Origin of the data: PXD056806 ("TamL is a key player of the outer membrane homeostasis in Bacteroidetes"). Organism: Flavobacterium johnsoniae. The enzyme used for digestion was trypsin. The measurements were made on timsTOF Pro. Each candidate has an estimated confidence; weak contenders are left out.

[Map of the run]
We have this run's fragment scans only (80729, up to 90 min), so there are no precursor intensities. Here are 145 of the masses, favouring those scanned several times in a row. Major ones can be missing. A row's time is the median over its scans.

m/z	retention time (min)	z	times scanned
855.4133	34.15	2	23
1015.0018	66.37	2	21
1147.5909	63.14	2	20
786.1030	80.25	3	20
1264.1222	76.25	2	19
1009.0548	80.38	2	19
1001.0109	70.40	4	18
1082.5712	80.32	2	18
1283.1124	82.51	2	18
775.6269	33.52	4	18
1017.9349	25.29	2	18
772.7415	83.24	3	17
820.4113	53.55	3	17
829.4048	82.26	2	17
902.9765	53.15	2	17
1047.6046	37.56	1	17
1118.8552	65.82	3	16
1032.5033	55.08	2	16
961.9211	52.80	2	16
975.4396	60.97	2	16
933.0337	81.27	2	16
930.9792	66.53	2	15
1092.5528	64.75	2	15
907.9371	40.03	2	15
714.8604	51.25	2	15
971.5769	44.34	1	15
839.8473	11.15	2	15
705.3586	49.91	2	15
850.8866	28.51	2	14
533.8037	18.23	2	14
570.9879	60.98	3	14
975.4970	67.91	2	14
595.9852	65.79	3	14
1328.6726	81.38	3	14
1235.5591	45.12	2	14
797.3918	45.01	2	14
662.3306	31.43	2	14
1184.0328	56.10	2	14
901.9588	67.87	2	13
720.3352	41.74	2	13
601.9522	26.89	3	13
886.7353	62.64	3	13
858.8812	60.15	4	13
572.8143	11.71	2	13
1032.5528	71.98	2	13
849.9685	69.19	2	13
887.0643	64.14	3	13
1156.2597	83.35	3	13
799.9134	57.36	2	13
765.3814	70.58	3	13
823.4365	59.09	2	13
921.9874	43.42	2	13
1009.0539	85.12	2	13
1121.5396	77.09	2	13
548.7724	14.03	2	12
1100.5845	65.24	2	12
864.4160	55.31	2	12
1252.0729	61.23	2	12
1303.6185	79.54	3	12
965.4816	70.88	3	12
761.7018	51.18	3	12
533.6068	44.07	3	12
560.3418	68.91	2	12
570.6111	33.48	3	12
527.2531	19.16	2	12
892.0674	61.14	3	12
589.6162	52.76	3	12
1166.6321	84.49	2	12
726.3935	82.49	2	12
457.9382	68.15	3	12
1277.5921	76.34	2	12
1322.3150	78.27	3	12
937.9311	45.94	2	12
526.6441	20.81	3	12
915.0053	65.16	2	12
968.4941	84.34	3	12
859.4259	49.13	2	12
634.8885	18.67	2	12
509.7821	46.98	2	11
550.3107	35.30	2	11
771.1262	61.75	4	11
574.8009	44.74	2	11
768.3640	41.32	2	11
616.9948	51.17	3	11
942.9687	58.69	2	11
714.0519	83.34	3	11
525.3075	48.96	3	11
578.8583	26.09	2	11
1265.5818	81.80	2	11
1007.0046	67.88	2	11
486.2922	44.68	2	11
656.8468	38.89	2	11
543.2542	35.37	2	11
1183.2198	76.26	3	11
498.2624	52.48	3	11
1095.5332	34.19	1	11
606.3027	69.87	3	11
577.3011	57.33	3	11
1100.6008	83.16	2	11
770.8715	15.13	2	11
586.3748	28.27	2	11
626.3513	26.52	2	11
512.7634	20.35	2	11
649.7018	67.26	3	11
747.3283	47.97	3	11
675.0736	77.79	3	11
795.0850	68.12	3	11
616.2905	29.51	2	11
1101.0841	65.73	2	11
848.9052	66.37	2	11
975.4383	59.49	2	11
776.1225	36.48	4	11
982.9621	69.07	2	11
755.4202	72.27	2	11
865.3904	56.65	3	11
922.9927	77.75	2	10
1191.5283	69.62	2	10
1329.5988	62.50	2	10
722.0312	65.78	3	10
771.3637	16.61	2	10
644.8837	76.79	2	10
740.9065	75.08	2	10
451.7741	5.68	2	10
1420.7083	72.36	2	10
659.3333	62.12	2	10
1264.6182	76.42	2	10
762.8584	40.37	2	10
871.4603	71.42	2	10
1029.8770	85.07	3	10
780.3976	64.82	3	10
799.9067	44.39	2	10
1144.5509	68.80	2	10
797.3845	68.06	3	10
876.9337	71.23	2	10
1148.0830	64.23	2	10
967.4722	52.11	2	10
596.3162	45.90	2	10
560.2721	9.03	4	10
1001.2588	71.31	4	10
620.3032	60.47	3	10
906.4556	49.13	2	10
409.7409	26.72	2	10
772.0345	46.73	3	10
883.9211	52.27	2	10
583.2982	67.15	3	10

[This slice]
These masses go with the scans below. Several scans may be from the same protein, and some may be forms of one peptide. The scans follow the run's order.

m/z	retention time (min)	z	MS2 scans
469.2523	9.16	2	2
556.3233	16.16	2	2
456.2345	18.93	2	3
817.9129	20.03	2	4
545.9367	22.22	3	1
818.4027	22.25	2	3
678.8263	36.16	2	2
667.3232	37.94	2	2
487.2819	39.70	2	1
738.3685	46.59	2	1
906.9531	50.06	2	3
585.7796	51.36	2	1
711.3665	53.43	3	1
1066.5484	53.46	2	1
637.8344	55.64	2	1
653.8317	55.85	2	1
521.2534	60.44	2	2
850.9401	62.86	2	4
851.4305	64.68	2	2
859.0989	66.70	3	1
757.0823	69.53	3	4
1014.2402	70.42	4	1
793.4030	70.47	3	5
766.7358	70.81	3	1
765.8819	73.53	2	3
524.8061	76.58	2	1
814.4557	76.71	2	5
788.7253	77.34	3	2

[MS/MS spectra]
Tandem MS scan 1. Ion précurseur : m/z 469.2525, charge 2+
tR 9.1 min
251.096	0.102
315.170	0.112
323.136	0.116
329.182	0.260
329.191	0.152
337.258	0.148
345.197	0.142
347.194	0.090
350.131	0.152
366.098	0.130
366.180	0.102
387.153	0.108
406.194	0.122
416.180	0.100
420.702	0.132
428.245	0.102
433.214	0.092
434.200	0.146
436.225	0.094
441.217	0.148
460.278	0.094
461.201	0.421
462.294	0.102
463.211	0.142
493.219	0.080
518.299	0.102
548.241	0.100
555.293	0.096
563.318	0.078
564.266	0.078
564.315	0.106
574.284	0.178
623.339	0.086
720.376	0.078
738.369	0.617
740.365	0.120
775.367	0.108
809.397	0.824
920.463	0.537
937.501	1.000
Best match: KADYIEAK
Estimated confidence: almost certain
Next best: n/a
From: Zinc finger, SWIM domain protein (Fjoh_4732, A5FAP2)
Marked peaks: 937.501 = prec, 809.397 = y7, 738.369 = y6, 461.201 = b4-NH3, 329.182 = y3-H2O, 574.284 = b5-NH3, 315.170 = b3, 460.278 = y4, 347.194 = y3, 623.339 = y5

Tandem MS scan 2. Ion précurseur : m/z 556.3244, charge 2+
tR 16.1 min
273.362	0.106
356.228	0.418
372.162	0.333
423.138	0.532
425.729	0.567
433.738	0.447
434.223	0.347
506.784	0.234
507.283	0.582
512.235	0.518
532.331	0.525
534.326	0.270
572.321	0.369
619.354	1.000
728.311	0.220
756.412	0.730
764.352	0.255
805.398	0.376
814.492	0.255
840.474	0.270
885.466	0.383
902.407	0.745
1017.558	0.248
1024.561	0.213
Best match: VKQHSFLPR
Estimated confidence: almost certain
Next best: n/a
From: TonB-dependent siderophore receptor (Fjoh_4039, A5FCM0)
Marked peaks: 619.354 = y5, 756.412 = y6, 532.331 = y4, 433.738 = y7-H2O²⁺, 356.228 = b3, 434.223 = y7-NH3²⁺, 840.474 = b7, 506.784 = y8²⁺

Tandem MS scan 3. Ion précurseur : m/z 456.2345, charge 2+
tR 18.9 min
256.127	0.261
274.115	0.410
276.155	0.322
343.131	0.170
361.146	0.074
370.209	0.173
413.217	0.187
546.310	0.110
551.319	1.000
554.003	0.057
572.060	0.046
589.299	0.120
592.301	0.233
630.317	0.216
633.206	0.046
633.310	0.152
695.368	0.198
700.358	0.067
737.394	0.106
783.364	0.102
Best match: SSWFKEK
Estimated confidence: highly likely
Next best: n/a
From: TonB-dependent siderophore receptor (Fjoh_4039, A5FCM0)
Marked peaks: 551.319 = y4, 276.155 = y2, 737.394 = y5, 361.146 = b3

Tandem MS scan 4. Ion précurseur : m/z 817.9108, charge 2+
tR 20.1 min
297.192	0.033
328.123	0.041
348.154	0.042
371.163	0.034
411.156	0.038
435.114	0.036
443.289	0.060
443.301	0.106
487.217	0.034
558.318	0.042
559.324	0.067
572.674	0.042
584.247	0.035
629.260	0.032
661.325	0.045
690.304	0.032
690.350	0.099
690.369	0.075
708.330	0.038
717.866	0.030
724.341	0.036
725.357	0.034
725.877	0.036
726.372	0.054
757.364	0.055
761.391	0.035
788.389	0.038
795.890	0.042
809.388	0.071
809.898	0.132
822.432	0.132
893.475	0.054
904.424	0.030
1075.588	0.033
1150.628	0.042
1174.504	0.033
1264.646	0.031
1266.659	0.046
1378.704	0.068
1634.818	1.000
Best match: NAANNGSIATYDPAKK
Estimated confidence: almost certain
Next best: n/a
From: TonB-dependent siderophore receptor (Fjoh_4039, A5FCM0)
Marked peaks: 822.432 = y7, 443.301 = y4, 809.388 = prec-NH3²⁺, 1378.704 = y13, 893.475 = y8, 558.318 = y5, 1150.628 = y11, 724.341 = b8-H2O, 371.163 = b4, 725.357 = y14²⁺, 1075.588 = y10-H2O, 297.192 = PAK internal, 1174.504 = b12-H2O, 629.260 = b7, 1264.646 = y12

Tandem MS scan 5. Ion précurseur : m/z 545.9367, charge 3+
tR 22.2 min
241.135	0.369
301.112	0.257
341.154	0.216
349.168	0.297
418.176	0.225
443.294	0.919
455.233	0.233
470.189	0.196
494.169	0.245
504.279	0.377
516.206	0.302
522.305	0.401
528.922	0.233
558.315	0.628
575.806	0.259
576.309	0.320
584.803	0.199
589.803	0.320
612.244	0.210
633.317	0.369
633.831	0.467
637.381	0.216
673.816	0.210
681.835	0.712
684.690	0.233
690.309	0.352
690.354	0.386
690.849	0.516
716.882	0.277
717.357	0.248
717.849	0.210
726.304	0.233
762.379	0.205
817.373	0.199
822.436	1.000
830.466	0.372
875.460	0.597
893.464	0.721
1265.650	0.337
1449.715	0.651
Relative to scan 4, this peptide measures about 0.98 Da heavier. Shared peaks include scan 4's y4, y5, y7 and y8. Moved by the same mass: that scan's y12 to 1265.650.
Best match: NAANN[Deamidated]GSIATYDPAKK
Estimated confidence: highly likely
Next best: n/a
From: TonB-dependent siderophore receptor (Fjoh_4039, A5FCM0)
Marked peaks: 822.436 = y7, 443.294 = y4, 893.464 = y8, 681.835 = y13-NH3²⁺, 558.315 = y5, 875.460 = y8-H2O, 690.354 = y13²⁺, 633.317 = y12²⁺, 1265.650 = y12, 576.309 = y11²⁺ M+1, 575.806 = y11²⁺, 301.112 = ANN[Deamidated] internal, 717.357 = y14-NH3²⁺, 726.304 = b8-NH3, 612.244 = b7-H2O

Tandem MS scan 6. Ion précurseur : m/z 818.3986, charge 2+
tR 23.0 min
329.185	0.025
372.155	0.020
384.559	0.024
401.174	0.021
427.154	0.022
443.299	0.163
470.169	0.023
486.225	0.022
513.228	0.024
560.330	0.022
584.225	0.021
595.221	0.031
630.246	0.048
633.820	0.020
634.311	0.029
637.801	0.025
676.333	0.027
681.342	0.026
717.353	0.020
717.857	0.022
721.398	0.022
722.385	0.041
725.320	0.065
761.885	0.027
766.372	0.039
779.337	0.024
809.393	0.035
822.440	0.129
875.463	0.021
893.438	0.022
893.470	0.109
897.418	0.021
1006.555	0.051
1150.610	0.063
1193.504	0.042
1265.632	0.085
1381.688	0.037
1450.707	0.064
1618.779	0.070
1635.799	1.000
The same neutral mass as scan 5, at another charge. The peaks in common include scan 5's y4, y7, y8 and y12.
Best match: NAANN[Deamidated]GSIATYDPAKK
Estimated confidence: highly likely
Next best: n/a
From: TonB-dependent siderophore receptor (Fjoh_4039, A5FCM0)
Marked peaks: 1635.799 = prec, 443.299 = y4, 822.440 = y7, 893.470 = y8, 1265.632 = y12, 725.320 = b8-H2O, 1450.707 = y14, 1150.610 = y11, 1006.555 = y9, 630.246 = b7, 1193.504 = b12, 809.393 = prec-H2O²⁺, 681.342 = y13-H2O²⁺, 717.857 = y14-NH3²⁺ M+1, 875.463 = y8-H2O, 717.353 = y14-NH3²⁺

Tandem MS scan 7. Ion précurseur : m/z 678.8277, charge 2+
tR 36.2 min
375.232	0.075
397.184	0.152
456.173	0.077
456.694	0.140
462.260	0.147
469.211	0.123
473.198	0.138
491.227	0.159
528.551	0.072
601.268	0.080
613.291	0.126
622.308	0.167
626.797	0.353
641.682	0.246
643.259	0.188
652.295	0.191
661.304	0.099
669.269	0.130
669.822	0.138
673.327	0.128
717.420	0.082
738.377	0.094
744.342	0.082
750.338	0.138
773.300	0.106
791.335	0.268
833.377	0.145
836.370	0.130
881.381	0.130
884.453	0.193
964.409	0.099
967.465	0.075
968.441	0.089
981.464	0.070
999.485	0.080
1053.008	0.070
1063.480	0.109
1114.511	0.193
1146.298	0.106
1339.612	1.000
Best match: NKDDQFFSVEK
Estimated confidence: almost certain
Next best: n/a
From: Uncharacterized protein (Fjoh_1785, A5FIZ4)
Marked peaks: 884.453 = y7, 1114.511 = y9, 462.260 = y4, 473.198 = b4, 669.822 = prec-H2O²⁺, 613.291 = y10-NH3²⁺, 1063.480 = b9-H2O, 964.409 = b8-H2O, 738.377 = y6-H2O, 601.268 = b5, 999.485 = y8, 456.173 = b4-NH3, 375.232 = y3, 981.464 = y8-H2O

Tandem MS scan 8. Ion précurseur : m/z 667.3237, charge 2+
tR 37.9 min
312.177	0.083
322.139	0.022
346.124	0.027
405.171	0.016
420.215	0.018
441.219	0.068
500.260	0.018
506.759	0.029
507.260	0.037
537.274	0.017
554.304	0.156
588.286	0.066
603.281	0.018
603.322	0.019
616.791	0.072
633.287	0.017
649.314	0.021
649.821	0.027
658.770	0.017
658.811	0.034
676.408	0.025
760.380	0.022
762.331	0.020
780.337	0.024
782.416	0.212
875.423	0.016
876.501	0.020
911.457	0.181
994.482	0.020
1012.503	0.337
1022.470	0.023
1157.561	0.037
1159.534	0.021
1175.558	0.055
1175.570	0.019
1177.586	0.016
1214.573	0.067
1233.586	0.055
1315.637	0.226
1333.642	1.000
Best match: TGYTEDLLEHR
Estimated confidence: almost certain
Next best: n/a
From: TonB-dependent siderophore receptor (Fjoh_4039, A5FCM0)
Marked peaks: 1333.642 = prec, 1012.503 = y8, 782.416 = y6, 911.457 = y7, 554.304 = y4, 312.177 = y2, 616.791 = y10²⁺, 441.219 = y3, 1214.573 = y10-H2O, 588.286 = y9²⁺, 1157.561 = y9-H2O, 507.260 = y8²⁺ M+1, 658.811 = prec-NH3²⁺, 506.759 = y8²⁺, 346.124 = TED internal, 780.337 = b7, 1022.470 = b9, 322.139 = b3, 1159.534 = b10, 994.482 = y8-H2O, 762.331 = b7-H2O, 1175.570 = y9, 537.274 = y4-NH3, 875.423 = b8-H2O, 405.171 = b4-H2O

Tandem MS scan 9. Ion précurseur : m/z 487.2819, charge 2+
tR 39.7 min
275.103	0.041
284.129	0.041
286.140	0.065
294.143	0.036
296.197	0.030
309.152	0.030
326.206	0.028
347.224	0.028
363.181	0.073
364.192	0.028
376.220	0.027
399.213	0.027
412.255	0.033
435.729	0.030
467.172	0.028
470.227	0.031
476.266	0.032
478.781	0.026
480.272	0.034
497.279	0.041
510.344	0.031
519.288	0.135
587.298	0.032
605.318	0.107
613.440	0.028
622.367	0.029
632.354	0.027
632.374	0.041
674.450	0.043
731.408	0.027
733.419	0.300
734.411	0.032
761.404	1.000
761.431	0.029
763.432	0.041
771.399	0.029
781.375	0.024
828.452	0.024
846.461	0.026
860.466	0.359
Best match: LVGVELSEK
Estimated confidence: almost certain
Next best: n/a
From: tRNA/rRNA methyltransferase (SpoU) (Fjoh_3896, A5FD10)
Marked peaks: 761.404 = y7, 860.466 = y8, 605.318 = y5, 363.181 = y3, 286.140 = GVE internal, 480.272 = b5-H2O, 476.266 = y4, 587.298 = y5-H2O

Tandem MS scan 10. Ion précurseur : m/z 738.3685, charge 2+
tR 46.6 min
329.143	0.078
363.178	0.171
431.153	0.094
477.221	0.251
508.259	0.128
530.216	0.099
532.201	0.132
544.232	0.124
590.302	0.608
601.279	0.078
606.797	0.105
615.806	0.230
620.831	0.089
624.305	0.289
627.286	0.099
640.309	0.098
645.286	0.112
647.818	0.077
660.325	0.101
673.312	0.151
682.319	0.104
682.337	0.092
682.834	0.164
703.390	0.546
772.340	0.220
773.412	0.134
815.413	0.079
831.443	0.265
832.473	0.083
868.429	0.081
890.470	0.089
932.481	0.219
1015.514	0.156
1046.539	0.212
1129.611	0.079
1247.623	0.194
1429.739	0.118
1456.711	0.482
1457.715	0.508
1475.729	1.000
Best match: IN[Deamidated]GGSNTQLLNGMR
Estimated confidence: highly likely
Next best: n/a
From: TonB-dependent siderophore receptor (Fjoh_4039, A5FCM0)
Marked peaks: 590.302 = y5, 703.390 = y6, 624.305 = y12²⁺, 831.443 = y7, 477.221 = y4, 932.481 = y8, 1046.539 = y9, 1247.623 = y12, 363.178 = y3, 673.312 = y13-NH3²⁺, 544.232 = b6, 645.286 = b7

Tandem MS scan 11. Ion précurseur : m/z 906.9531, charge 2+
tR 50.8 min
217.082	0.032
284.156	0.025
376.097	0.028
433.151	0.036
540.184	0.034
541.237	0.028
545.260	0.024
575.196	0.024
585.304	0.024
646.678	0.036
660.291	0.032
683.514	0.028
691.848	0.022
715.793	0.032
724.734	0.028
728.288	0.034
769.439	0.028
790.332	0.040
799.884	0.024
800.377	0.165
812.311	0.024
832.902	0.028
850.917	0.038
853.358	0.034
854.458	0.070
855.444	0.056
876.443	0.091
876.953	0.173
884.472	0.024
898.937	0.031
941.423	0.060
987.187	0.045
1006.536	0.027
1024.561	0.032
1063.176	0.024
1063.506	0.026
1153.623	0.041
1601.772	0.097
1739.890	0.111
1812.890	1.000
Best match: ITSENN[Deamidated]EAVSYASVSIK
Estimated confidence: more likely than not
Next best: n/a
From: TonB-dependent siderophore receptor (Fjoh_4039, A5FCM0), if the peptide is right
Marked peaks: 1812.890 = prec, 854.458 = y8, 941.423 = b9-H2O, 1153.623 = y11, 660.291 = b6, 1024.561 = y10, 284.156 = b3-H2O, 545.260 = b5, 799.884 = y15²⁺, 691.848 = y13²⁺

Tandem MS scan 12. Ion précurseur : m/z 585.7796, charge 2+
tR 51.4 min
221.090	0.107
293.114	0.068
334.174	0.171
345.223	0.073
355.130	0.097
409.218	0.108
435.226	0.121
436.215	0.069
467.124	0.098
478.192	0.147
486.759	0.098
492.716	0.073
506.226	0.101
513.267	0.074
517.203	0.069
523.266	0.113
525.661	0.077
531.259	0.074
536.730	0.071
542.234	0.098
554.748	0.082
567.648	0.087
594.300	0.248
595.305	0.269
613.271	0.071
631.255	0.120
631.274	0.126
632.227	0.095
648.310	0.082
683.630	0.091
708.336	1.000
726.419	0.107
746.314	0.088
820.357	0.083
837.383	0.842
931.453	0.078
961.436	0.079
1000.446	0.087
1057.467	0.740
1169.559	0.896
Best match: LGYENANSFR
Estimated confidence: almost certain
Next best: n/a
From: TonB-dependent siderophore receptor (Fjoh_4039, A5FCM0)
Marked peaks: 708.336 = y6, 837.383 = y7, 1057.467 = y9, 594.300 = y5, 334.174 = b3, 478.192 = YENA internal, 631.274 = b6-NH3, 523.266 = y4, 409.218 = y3, 221.090 = GY internal, 506.226 = y4-NH3, 1000.446 = y8, 820.357 = y7-NH3, 648.310 = b6, 293.114 = YE internal

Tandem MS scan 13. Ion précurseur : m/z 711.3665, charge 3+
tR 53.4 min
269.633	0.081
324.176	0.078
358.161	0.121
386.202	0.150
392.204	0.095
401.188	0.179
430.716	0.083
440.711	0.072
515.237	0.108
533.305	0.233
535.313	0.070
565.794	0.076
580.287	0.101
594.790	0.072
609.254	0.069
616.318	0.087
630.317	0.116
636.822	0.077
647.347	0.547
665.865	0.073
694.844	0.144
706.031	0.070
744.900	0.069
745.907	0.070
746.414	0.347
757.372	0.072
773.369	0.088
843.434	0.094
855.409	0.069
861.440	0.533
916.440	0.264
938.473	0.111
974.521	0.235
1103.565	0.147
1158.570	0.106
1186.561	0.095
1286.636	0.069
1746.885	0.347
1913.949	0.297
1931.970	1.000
Best match: SIGQEESKGIEIDVNGSITR
Estimated confidence: almost certain
Next best: n/a
From: TonB-dependent siderophore receptor (Fjoh_4039, A5FCM0)
Marked peaks: 1931.970 = y18, 647.347 = y6, 861.440 = y8, 746.414 = y7, 1746.885 = y16, 1913.949 = y18-H2O, 916.440 = b9, 974.521 = y9, 533.305 = y5, 386.202 = b4, 1103.565 = y10, 358.161 = EID internal, 630.317 = y6-NH3, 515.237 = b5, 1158.570 = b11, 843.434 = y8-H2O, 324.176 = y6²⁺, 744.900 = y14²⁺

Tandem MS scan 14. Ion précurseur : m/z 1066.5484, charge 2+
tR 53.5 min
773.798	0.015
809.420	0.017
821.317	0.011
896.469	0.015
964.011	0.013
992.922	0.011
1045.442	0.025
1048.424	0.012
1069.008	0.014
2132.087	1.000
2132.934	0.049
Best match: SIGQEESKGIEIDVNGSITR
Estimated confidence: about even
Next best: n/a
From: TonB-dependent siderophore receptor (Fjoh_4039, A5FCM0), if the peptide is right
Marked peaks: 2132.087 = prec, 809.420 = y15²⁺

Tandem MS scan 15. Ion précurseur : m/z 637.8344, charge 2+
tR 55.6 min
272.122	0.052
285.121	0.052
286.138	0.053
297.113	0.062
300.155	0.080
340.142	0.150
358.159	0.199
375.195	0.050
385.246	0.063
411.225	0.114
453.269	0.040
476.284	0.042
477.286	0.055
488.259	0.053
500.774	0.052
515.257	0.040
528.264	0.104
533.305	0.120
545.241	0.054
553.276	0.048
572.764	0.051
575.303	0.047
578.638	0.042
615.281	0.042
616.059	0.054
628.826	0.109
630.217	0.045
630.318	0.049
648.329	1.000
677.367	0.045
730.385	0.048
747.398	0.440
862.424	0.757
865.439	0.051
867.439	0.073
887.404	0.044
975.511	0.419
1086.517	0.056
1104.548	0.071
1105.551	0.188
Best match: GIEIDVN[Deamidated]GSITR
Estimated confidence: almost certain
Next best: n/a
From: TonB-dependent siderophore receptor (Fjoh_4039, A5FCM0)
Marked peaks: 648.329 = y6, 862.424 = y8, 747.398 = y7, 975.511 = y9, 358.159 = EID internal, 533.305 = y5, 628.826 = prec-H2O²⁺, 528.264 = b5, 300.155 = b3, 1104.548 = y10, 488.259 = y9²⁺, 272.122 = VN[Deamidated]G internal, 630.318 = y6-H2O, 476.284 = y4

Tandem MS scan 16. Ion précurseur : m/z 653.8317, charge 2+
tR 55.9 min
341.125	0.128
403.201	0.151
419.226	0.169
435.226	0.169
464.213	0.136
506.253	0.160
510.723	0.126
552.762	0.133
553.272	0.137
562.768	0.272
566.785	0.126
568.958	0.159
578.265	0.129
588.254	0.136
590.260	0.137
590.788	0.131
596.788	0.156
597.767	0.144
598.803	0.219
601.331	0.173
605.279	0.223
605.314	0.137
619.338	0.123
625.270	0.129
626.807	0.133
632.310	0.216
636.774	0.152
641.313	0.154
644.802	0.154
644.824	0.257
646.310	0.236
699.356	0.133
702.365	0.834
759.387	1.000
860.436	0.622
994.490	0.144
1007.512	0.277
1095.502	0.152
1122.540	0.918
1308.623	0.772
Best match: LADFTGPLTEDK
Estimated confidence: almost certain
Next best: n/a
From: TonB-dependent siderophore receptor (Fjoh_4039, A5FCM0)
Marked peaks: 759.387 = y7, 1122.540 = y10, 702.365 = y6, 860.436 = y8, 1007.512 = y9, 644.824 = prec-H2O²⁺, 605.314 = y5, 552.762 = y10-H2O²⁺

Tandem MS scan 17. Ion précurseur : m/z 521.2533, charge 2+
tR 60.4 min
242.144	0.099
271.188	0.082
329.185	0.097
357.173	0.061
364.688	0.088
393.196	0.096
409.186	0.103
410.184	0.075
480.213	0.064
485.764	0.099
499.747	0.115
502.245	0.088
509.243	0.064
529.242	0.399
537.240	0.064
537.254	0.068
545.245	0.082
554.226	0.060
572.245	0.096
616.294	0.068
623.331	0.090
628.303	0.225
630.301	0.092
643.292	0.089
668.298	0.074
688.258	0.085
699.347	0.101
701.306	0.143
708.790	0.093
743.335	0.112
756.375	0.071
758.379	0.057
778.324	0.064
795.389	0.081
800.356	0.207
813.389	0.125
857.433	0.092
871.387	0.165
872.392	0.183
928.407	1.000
Best match: no peptide assigned

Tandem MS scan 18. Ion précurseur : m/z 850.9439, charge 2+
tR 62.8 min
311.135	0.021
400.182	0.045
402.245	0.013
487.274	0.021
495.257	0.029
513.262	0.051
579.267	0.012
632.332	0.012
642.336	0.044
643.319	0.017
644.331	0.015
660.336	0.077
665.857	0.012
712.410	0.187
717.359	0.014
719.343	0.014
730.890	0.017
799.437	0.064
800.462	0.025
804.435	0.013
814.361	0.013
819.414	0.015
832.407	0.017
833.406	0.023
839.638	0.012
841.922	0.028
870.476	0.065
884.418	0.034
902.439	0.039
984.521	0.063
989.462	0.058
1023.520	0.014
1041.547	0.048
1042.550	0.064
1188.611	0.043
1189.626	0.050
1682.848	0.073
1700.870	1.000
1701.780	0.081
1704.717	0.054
Best match: GPSSALFGNASPGGVLNR
Estimated confidence: highly likely
Next best: n/a
From: TonB-dependent siderophore receptor (Fjoh_4039, A5FCM0)
Marked peaks: 1700.870 = prec, 712.410 = y7, 660.336 = b7, 870.476 = y9, 799.437 = y8, 984.521 = y10, 989.462 = b11, 513.262 = b6, 1041.547 = y11, 400.182 = b5, 642.336 = b7-H2O, 1188.611 = y12, 902.439 = b10, 884.418 = b10-H2O, 495.257 = b6-H2O, 841.922 = prec-H2O²⁺, 311.135 = b4-H2O, 1023.520 = y11-H2O, 717.359 = b8, 814.361 = b9-NH3, 402.245 = y3

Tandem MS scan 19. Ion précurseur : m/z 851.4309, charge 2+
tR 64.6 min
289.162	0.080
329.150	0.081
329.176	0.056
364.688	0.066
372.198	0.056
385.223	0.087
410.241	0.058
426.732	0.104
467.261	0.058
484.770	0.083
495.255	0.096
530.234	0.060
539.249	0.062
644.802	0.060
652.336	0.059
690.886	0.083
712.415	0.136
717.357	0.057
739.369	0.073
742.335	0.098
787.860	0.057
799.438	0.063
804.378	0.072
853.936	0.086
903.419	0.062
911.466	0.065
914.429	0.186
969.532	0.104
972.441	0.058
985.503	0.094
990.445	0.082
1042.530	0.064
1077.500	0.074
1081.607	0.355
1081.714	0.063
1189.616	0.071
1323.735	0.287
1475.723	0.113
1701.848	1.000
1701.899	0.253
Against scan 18, this peptide measures about 0.97 Da heavier. Shared peaks include that scan's b8, y7 and y8. Moved by the same mass: that scan's b10 to 903.419, b11 to 990.445, y10 to 985.503, y11 to 1042.530.
Best match: GPSSALFGN[Deamidated]ASPGGVLNR
Estimated confidence: highly likely
Next best: n/a
From: TonB-dependent siderophore receptor (Fjoh_4039, A5FCM0)
Marked peaks: 1701.848 = prec, 712.415 = y7, 426.732 = y9-H2O²⁺, 495.255 = b6-H2O, 985.503 = y10, 385.223 = y3-NH3, 990.445 = b11, 329.150 = b4, 289.162 = y2, 1189.616 = y12, 1042.530 = y11, 799.438 = y8, 903.419 = b10, 972.441 = b11-H2O, 717.357 = b8

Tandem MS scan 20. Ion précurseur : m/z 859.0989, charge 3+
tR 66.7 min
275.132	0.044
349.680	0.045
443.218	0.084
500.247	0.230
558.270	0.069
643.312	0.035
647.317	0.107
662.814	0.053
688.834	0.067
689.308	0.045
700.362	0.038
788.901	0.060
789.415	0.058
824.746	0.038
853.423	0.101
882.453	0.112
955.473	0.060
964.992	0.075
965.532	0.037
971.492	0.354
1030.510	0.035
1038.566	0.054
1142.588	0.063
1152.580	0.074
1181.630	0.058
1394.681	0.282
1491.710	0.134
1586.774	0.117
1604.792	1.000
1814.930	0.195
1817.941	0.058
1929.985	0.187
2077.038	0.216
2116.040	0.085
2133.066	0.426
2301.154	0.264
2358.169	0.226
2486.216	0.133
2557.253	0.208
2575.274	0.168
Best match: EAAHGEIKETEQAPIPLNFGPAGQA
Estimated confidence: highly likely
Next best: n/a
From: DUF3467 domain-containing protein (BKM63_10870, A0A1J7BTU2)
Marked peaks: 1604.792 = b15, 2133.066 = b20, 971.492 = y10, 2301.154 = b22, 500.247 = y6, 2358.169 = b23, 1814.930 = b17, 2575.274 = prec, 1491.710 = b14, 2486.216 = b24, 1586.774 = b15-H2O, 647.317 = y7, 853.423 = prec-NH3³⁺, 2116.040 = b20-NH3, 443.218 = y5, 964.992 = b18²⁺, 1152.580 = y22²⁺, 688.834 = b13-H2O²⁺, 1181.630 = y12, 689.308 = b13-NH3²⁺, 275.132 = y3

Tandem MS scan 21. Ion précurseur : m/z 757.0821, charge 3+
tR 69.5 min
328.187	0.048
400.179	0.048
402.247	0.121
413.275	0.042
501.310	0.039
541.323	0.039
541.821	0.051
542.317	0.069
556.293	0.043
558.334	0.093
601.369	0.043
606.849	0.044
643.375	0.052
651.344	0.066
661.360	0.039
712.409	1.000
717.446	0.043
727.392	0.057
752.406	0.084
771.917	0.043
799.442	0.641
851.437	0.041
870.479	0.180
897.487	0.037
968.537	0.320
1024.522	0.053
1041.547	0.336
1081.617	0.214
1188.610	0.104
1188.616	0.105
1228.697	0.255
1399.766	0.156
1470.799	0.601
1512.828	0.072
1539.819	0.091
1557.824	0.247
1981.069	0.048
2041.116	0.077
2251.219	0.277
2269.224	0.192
Compared with scan 18, this peptide measures about 568.35 Da heavier. Shared peaks include that scan's y3, y7, y8, y9, y11 and y12. Shifted by that mass: scan 18's b5 to 968.537 (b10 here), b6 to 1081.617 (b11 here), b7 to 1228.697 (b12 here), b10 to 1470.799 (b15 here), b11 to 1557.824 (b16 here).
Best match: VEVLKGPSSALFGNASPGGVLNR
Estimated confidence: almost certain
Next best: n/a
From: TonB-dependent siderophore receptor (Fjoh_4039, A5FCM0)
Marked peaks: 712.409 = y7, 799.442 = y8, 1470.799 = b15, 1041.547 = y11, 968.537 = b10, 1228.697 = b12, 1557.824 = b16, 1081.617 = b11, 2269.224 = prec, 870.479 = y9, 1399.766 = b14, 402.247 = y3, 1188.610 = y12, 558.334 = y5, 1539.819 = b16-H2O, 2041.116 = y21, 651.344 = y13²⁺, 727.392 = b15-NH3²⁺, 1024.522 = y11-NH3, 541.821 = b11²⁺ M+1, 1981.069 = b21, 328.187 = b3, 541.323 = b11²⁺, 501.310 = y4, 897.487 = b9

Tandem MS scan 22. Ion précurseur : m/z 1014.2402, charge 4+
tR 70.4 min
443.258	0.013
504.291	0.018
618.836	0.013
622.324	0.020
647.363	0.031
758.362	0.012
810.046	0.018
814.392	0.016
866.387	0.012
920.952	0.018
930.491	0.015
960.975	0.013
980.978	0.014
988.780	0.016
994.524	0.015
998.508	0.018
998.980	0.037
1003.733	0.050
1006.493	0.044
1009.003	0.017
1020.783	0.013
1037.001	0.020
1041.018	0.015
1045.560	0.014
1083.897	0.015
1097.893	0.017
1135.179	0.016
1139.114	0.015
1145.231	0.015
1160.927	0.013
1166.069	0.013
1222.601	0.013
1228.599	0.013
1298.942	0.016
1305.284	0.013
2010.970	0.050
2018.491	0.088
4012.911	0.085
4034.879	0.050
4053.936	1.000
Best match: none found

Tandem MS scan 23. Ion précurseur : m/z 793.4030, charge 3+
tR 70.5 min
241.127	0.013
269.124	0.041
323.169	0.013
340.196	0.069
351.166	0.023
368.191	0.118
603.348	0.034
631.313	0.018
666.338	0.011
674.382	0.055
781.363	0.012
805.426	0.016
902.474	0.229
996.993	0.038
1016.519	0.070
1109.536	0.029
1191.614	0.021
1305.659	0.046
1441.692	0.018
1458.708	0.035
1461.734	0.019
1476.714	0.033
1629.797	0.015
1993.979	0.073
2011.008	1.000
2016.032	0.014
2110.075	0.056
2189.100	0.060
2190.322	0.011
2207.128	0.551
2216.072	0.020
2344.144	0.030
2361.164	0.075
Best match: GNPVPNVAHFDLTNPMASQQLK
Estimated confidence: highly likely
Next best: n/a
From: TonB-dependent siderophore receptor (Fjoh_4039, A5FCM0)
Marked peaks: 2011.008 = y18, 2207.128 = y20, 902.474 = y8, 368.191 = b4, 1993.979 = y18-NH3, 1016.519 = y9, 340.196 = a4, 2189.100 = y20-H2O, 2110.075 = y19, 674.382 = y6, 269.124 = b3, 996.993 = y18-H2O²⁺, 1458.708 = b14-H2O, 603.348 = y5, 1476.714 = b14, 351.166 = b4-NH3, 631.313 = b12²⁺, 805.426 = y7, 1629.797 = y14, 241.127 = a3, 666.338 = PNVAHF internal

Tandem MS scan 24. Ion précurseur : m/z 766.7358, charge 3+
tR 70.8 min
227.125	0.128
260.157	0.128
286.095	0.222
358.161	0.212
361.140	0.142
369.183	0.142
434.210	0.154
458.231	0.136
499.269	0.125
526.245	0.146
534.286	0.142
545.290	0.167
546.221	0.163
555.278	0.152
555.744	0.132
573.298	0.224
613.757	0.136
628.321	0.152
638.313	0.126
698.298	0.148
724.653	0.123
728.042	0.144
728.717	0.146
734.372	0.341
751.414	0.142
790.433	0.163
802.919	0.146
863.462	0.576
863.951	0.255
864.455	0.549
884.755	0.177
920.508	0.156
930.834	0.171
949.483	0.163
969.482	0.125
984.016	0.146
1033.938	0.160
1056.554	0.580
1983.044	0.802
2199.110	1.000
Best match: VSESGISSIEAIQELKPYGYK
Estimated confidence: highly likely
Next best: n/a
From: Indole-3-glycerol phosphate synthase (trpC, A5FA71)
Marked peaks: 2199.110 = y20, 1983.044 = y18, 1056.554 = y19²⁺, 863.462 = y15²⁺, 573.298 = b6, 555.278 = b6-H2O, 499.269 = y8²⁺

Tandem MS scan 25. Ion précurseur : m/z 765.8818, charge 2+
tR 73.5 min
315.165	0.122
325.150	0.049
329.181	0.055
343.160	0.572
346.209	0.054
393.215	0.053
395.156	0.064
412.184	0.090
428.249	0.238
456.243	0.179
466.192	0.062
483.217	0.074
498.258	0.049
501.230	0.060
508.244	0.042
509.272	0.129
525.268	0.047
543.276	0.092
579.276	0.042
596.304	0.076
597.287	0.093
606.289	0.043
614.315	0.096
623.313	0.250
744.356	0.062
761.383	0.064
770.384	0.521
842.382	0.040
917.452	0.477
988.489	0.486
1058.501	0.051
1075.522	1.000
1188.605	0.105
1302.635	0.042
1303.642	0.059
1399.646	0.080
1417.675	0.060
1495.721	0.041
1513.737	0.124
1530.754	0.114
Best match: IDNLSAFFNYQAK
Estimated confidence: almost certain
Next best: n/a
From: TonB-dependent siderophore receptor (Fjoh_4039, A5FCM0)
Marked peaks: 1075.522 = y9, 343.160 = b3, 770.384 = y6, 988.489 = y8, 917.452 = y7, 623.313 = y5, 428.249 = a4, 456.243 = b4, 509.272 = y4, 315.165 = a3, 1530.754 = prec, 1188.605 = y10, 614.315 = b6, 597.287 = b6-NH3, 543.276 = b5, 596.304 = b6-H2O, 761.383 = b7, 744.356 = b7-NH3, 1417.675 = y12, 329.181 = y3-NH3, 346.209 = y3, 1058.501 = y9-NH3, 325.150 = b3-H2O, 525.268 = b5-H2O, 606.289 = y5-NH3

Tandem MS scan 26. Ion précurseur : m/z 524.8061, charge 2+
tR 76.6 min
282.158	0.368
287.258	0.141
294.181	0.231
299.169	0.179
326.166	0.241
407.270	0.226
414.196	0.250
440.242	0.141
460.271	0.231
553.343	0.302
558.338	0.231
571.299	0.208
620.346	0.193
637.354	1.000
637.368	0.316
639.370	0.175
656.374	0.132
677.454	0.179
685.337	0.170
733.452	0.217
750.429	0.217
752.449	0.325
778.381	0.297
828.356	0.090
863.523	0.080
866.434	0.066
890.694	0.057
Best match: ANIIETLFK
Estimated confidence: almost certain
Next best: n/a
From: DNA topoisomerase (BKM63_12430, A0A1J7C6N3)
Marked peaks: 637.354 = y5, 294.181 = y2, 407.270 = y3, 750.429 = y6, 299.169 = b3, 863.523 = y7

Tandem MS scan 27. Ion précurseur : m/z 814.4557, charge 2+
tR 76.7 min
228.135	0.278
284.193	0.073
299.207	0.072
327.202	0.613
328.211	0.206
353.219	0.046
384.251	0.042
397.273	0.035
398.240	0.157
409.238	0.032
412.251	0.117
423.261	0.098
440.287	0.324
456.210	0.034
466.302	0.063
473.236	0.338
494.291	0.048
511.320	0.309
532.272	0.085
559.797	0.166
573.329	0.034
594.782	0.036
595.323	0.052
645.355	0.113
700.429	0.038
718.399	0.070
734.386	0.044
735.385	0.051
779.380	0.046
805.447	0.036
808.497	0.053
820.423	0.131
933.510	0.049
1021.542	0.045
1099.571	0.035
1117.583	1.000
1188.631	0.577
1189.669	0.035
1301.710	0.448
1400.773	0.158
Best match: NIVIAPSLSFLPNDK
Estimated confidence: almost certain
Next best: n/a
From: TonB-dependent siderophore receptor (Fjoh_4039, A5FCM0)
Marked peaks: 1117.583 = y10, 327.202 = b3, 1188.631 = y11, 1301.710 = y12, 473.236 = y4, 440.287 = b4, 511.320 = b5, 228.135 = b2, 1400.773 = y13, 820.423 = y7, 423.261 = b4-NH3, 299.207 = a3, 808.497 = b8, 933.510 = y8, 494.291 = b5-NH3, 805.447 = prec-H2O²⁺, 1099.571 = y10-H2O, 456.210 = y4-NH3

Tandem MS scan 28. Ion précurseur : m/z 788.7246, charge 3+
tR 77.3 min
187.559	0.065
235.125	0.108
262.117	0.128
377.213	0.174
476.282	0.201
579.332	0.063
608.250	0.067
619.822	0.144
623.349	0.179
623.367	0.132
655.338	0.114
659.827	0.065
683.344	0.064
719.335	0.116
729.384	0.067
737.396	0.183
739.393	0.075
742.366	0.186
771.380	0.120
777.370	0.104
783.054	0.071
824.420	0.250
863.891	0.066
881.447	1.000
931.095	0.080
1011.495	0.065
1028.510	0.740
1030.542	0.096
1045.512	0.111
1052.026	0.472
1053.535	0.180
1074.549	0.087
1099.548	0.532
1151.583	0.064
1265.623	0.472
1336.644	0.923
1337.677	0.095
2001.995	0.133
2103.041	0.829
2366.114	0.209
Best match: NFTDGALKDFGVAFGSNFVTTR
Estimated confidence: almost certain
Next best: n/a
From: TonB-dependent siderophore receptor (Fjoh_4039, A5FCM0)
Marked peaks: 881.447 = y8, 1336.644 = b13, 2103.041 = y20, 1028.510 = y9, 1099.548 = y10, 1052.026 = y20²⁺, 1265.623 = b12, 824.420 = y7, 476.282 = y4, 742.366 = b14²⁺, 737.396 = y6, 623.349 = y5, 377.213 = y3, 2001.995 = y19, 262.117 = b2, 719.335 = b7, 783.054 = prec-NH3³⁺, 659.827 = b13-H2O²⁺, 1011.495 = y9-NH3

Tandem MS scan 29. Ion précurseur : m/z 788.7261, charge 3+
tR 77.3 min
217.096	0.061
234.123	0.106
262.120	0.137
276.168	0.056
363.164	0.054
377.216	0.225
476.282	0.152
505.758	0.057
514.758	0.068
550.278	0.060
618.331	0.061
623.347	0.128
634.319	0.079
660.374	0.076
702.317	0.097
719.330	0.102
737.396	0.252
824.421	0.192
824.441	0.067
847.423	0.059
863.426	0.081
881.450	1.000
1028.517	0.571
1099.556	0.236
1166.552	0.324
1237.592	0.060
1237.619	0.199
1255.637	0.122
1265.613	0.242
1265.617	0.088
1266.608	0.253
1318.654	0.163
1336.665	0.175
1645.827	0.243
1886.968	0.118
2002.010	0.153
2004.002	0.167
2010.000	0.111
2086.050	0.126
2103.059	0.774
The same precursor as scan 28 and at about the same time. Recurring here: scan 28's y5, y6, y7, y8, y9, y10, y19 and y20.
Best match: NFTDGALKDFGVAFGSNFVTTR
Estimated confidence: almost certain
Next best: n/a
From: TonB-dependent siderophore receptor (Fjoh_4039, A5FCM0)
Marked peaks: 881.450 = y8, 2103.059 = y20, 1028.517 = y9, 1166.552 = b11, 737.396 = y6, 1645.827 = y15, 1099.556 = y10, 377.216 = y3, 1237.619 = y12-H2O, 824.421 = y7, 1336.665 = b13, 1318.654 = b13-H2O, 2002.010 = y19, 476.282 = y4, 262.120 = b2, 623.347 = y5, 2086.050 = y20-NH3, 1255.637 = y12, 1886.968 = y18, 234.123 = a2, 719.330 = b7, 702.317 = b7-NH3, 1265.617 = b12, 863.426 = y8-H2O, 514.758 = y9²⁺, 550.278 = y10²⁺, 847.423 = b8, 505.758 = y9-H2O²⁺, 276.168 = y2, 363.164 = b3

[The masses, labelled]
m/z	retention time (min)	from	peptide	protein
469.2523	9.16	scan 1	KADYIEAK	Zinc finger, SWIM domain protein (A5FAP2)
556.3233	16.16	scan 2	VKQHSFLPR	TonB-dependent siderophore receptor (A5FCM0)
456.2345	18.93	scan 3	SSWFKEK	TonB-dependent siderophore receptor (A5FCM0)
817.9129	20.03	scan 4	NAANNGSIATYDPAKK	TonB-dependent siderophore receptor (A5FCM0)
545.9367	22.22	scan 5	NAANN[Deamidated]GSIATYDPAKK	TonB-dependent siderophore receptor (A5FCM0)
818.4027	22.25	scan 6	NAANN[Deamidated]GSIATYDPAKK	TonB-dependent siderophore receptor (A5FCM0)
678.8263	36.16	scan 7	NKDDQFFSVEK	Uncharacterized protein (A5FIZ4)
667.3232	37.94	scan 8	TGYTEDLLEHR	TonB-dependent siderophore receptor (A5FCM0)
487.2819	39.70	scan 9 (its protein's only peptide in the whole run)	LVGVELSEK	tRNA/rRNA methyltransferase (SpoU) (A5FD10) (rests on one peptide)
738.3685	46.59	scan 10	IN[Deamidated]GGSNTQLLNGMR	TonB-dependent siderophore receptor (A5FCM0)
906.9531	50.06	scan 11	ITSENN[Deamidated]EAVSYASVSIK (uncertain)	TonB-dependent siderophore receptor (A5FCM0), if the peptide is right
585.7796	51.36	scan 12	LGYENANSFR	TonB-dependent siderophore receptor (A5FCM0)
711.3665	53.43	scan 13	SIGQEESKGIEIDVNGSITR	TonB-dependent siderophore receptor (A5FCM0)
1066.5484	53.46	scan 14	SIGQEESKGIEIDVNGSITR (uncertain)	TonB-dependent siderophore receptor (A5FCM0), if the peptide is right
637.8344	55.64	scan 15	GIEIDVN[Deamidated]GSITR	TonB-dependent siderophore receptor (A5FCM0)
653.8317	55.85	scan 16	LADFTGPLTEDK	TonB-dependent siderophore receptor (A5FCM0)
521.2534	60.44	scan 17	no label	-
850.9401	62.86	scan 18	GPSSALFGNASPGGVLNR	TonB-dependent siderophore receptor (A5FCM0)
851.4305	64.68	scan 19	GPSSALFGN[Deamidated]ASPGGVLNR	TonB-dependent siderophore receptor (A5FCM0)
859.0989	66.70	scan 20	EAAHGEIKETEQAPIPLNFGPAGQA	DUF3467 domain-containing protein (A0A1J7BTU2)
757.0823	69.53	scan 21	VEVLKGPSSALFGNASPGGVLNR	TonB-dependent siderophore receptor (A5FCM0)
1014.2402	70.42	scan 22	no label	-
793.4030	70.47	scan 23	GNPVPNVAHFDLTNPMASQQLK	TonB-dependent siderophore receptor (A5FCM0)
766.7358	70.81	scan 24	VSESGISSIEAIQELKPYGYK	trpC
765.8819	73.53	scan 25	IDNLSAFFNYQAK	TonB-dependent siderophore receptor (A5FCM0)
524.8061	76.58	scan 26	ANIIETLFK	DNA topoisomerase (A0A1J7C6N3)
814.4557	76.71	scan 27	NIVIAPSLSFLPNDK	TonB-dependent siderophore receptor (A5FCM0)
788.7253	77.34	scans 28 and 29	NFTDGALKDFGVAFGSNFVTTR	TonB-dependent siderophore receptor (A5FCM0)

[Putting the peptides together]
- Scans 2, 3, 4, 5, 6, 8, 10, 12, 13, 15, 16, 18, 19, 21, 23, 25, 27, 28 and 29: 15 peptides of TonB-dependent siderophore receptor (Fjoh_4039, A5FCM0). These scans cover residues 181-194, 211-233, 259-270, 278-287, 294-308, 379-389, 420-432, 465-480, 489-510, 568-576, 628-634, 664-683 and 726-747 of its 814 residues. Scans 11 and 14 may belong here too.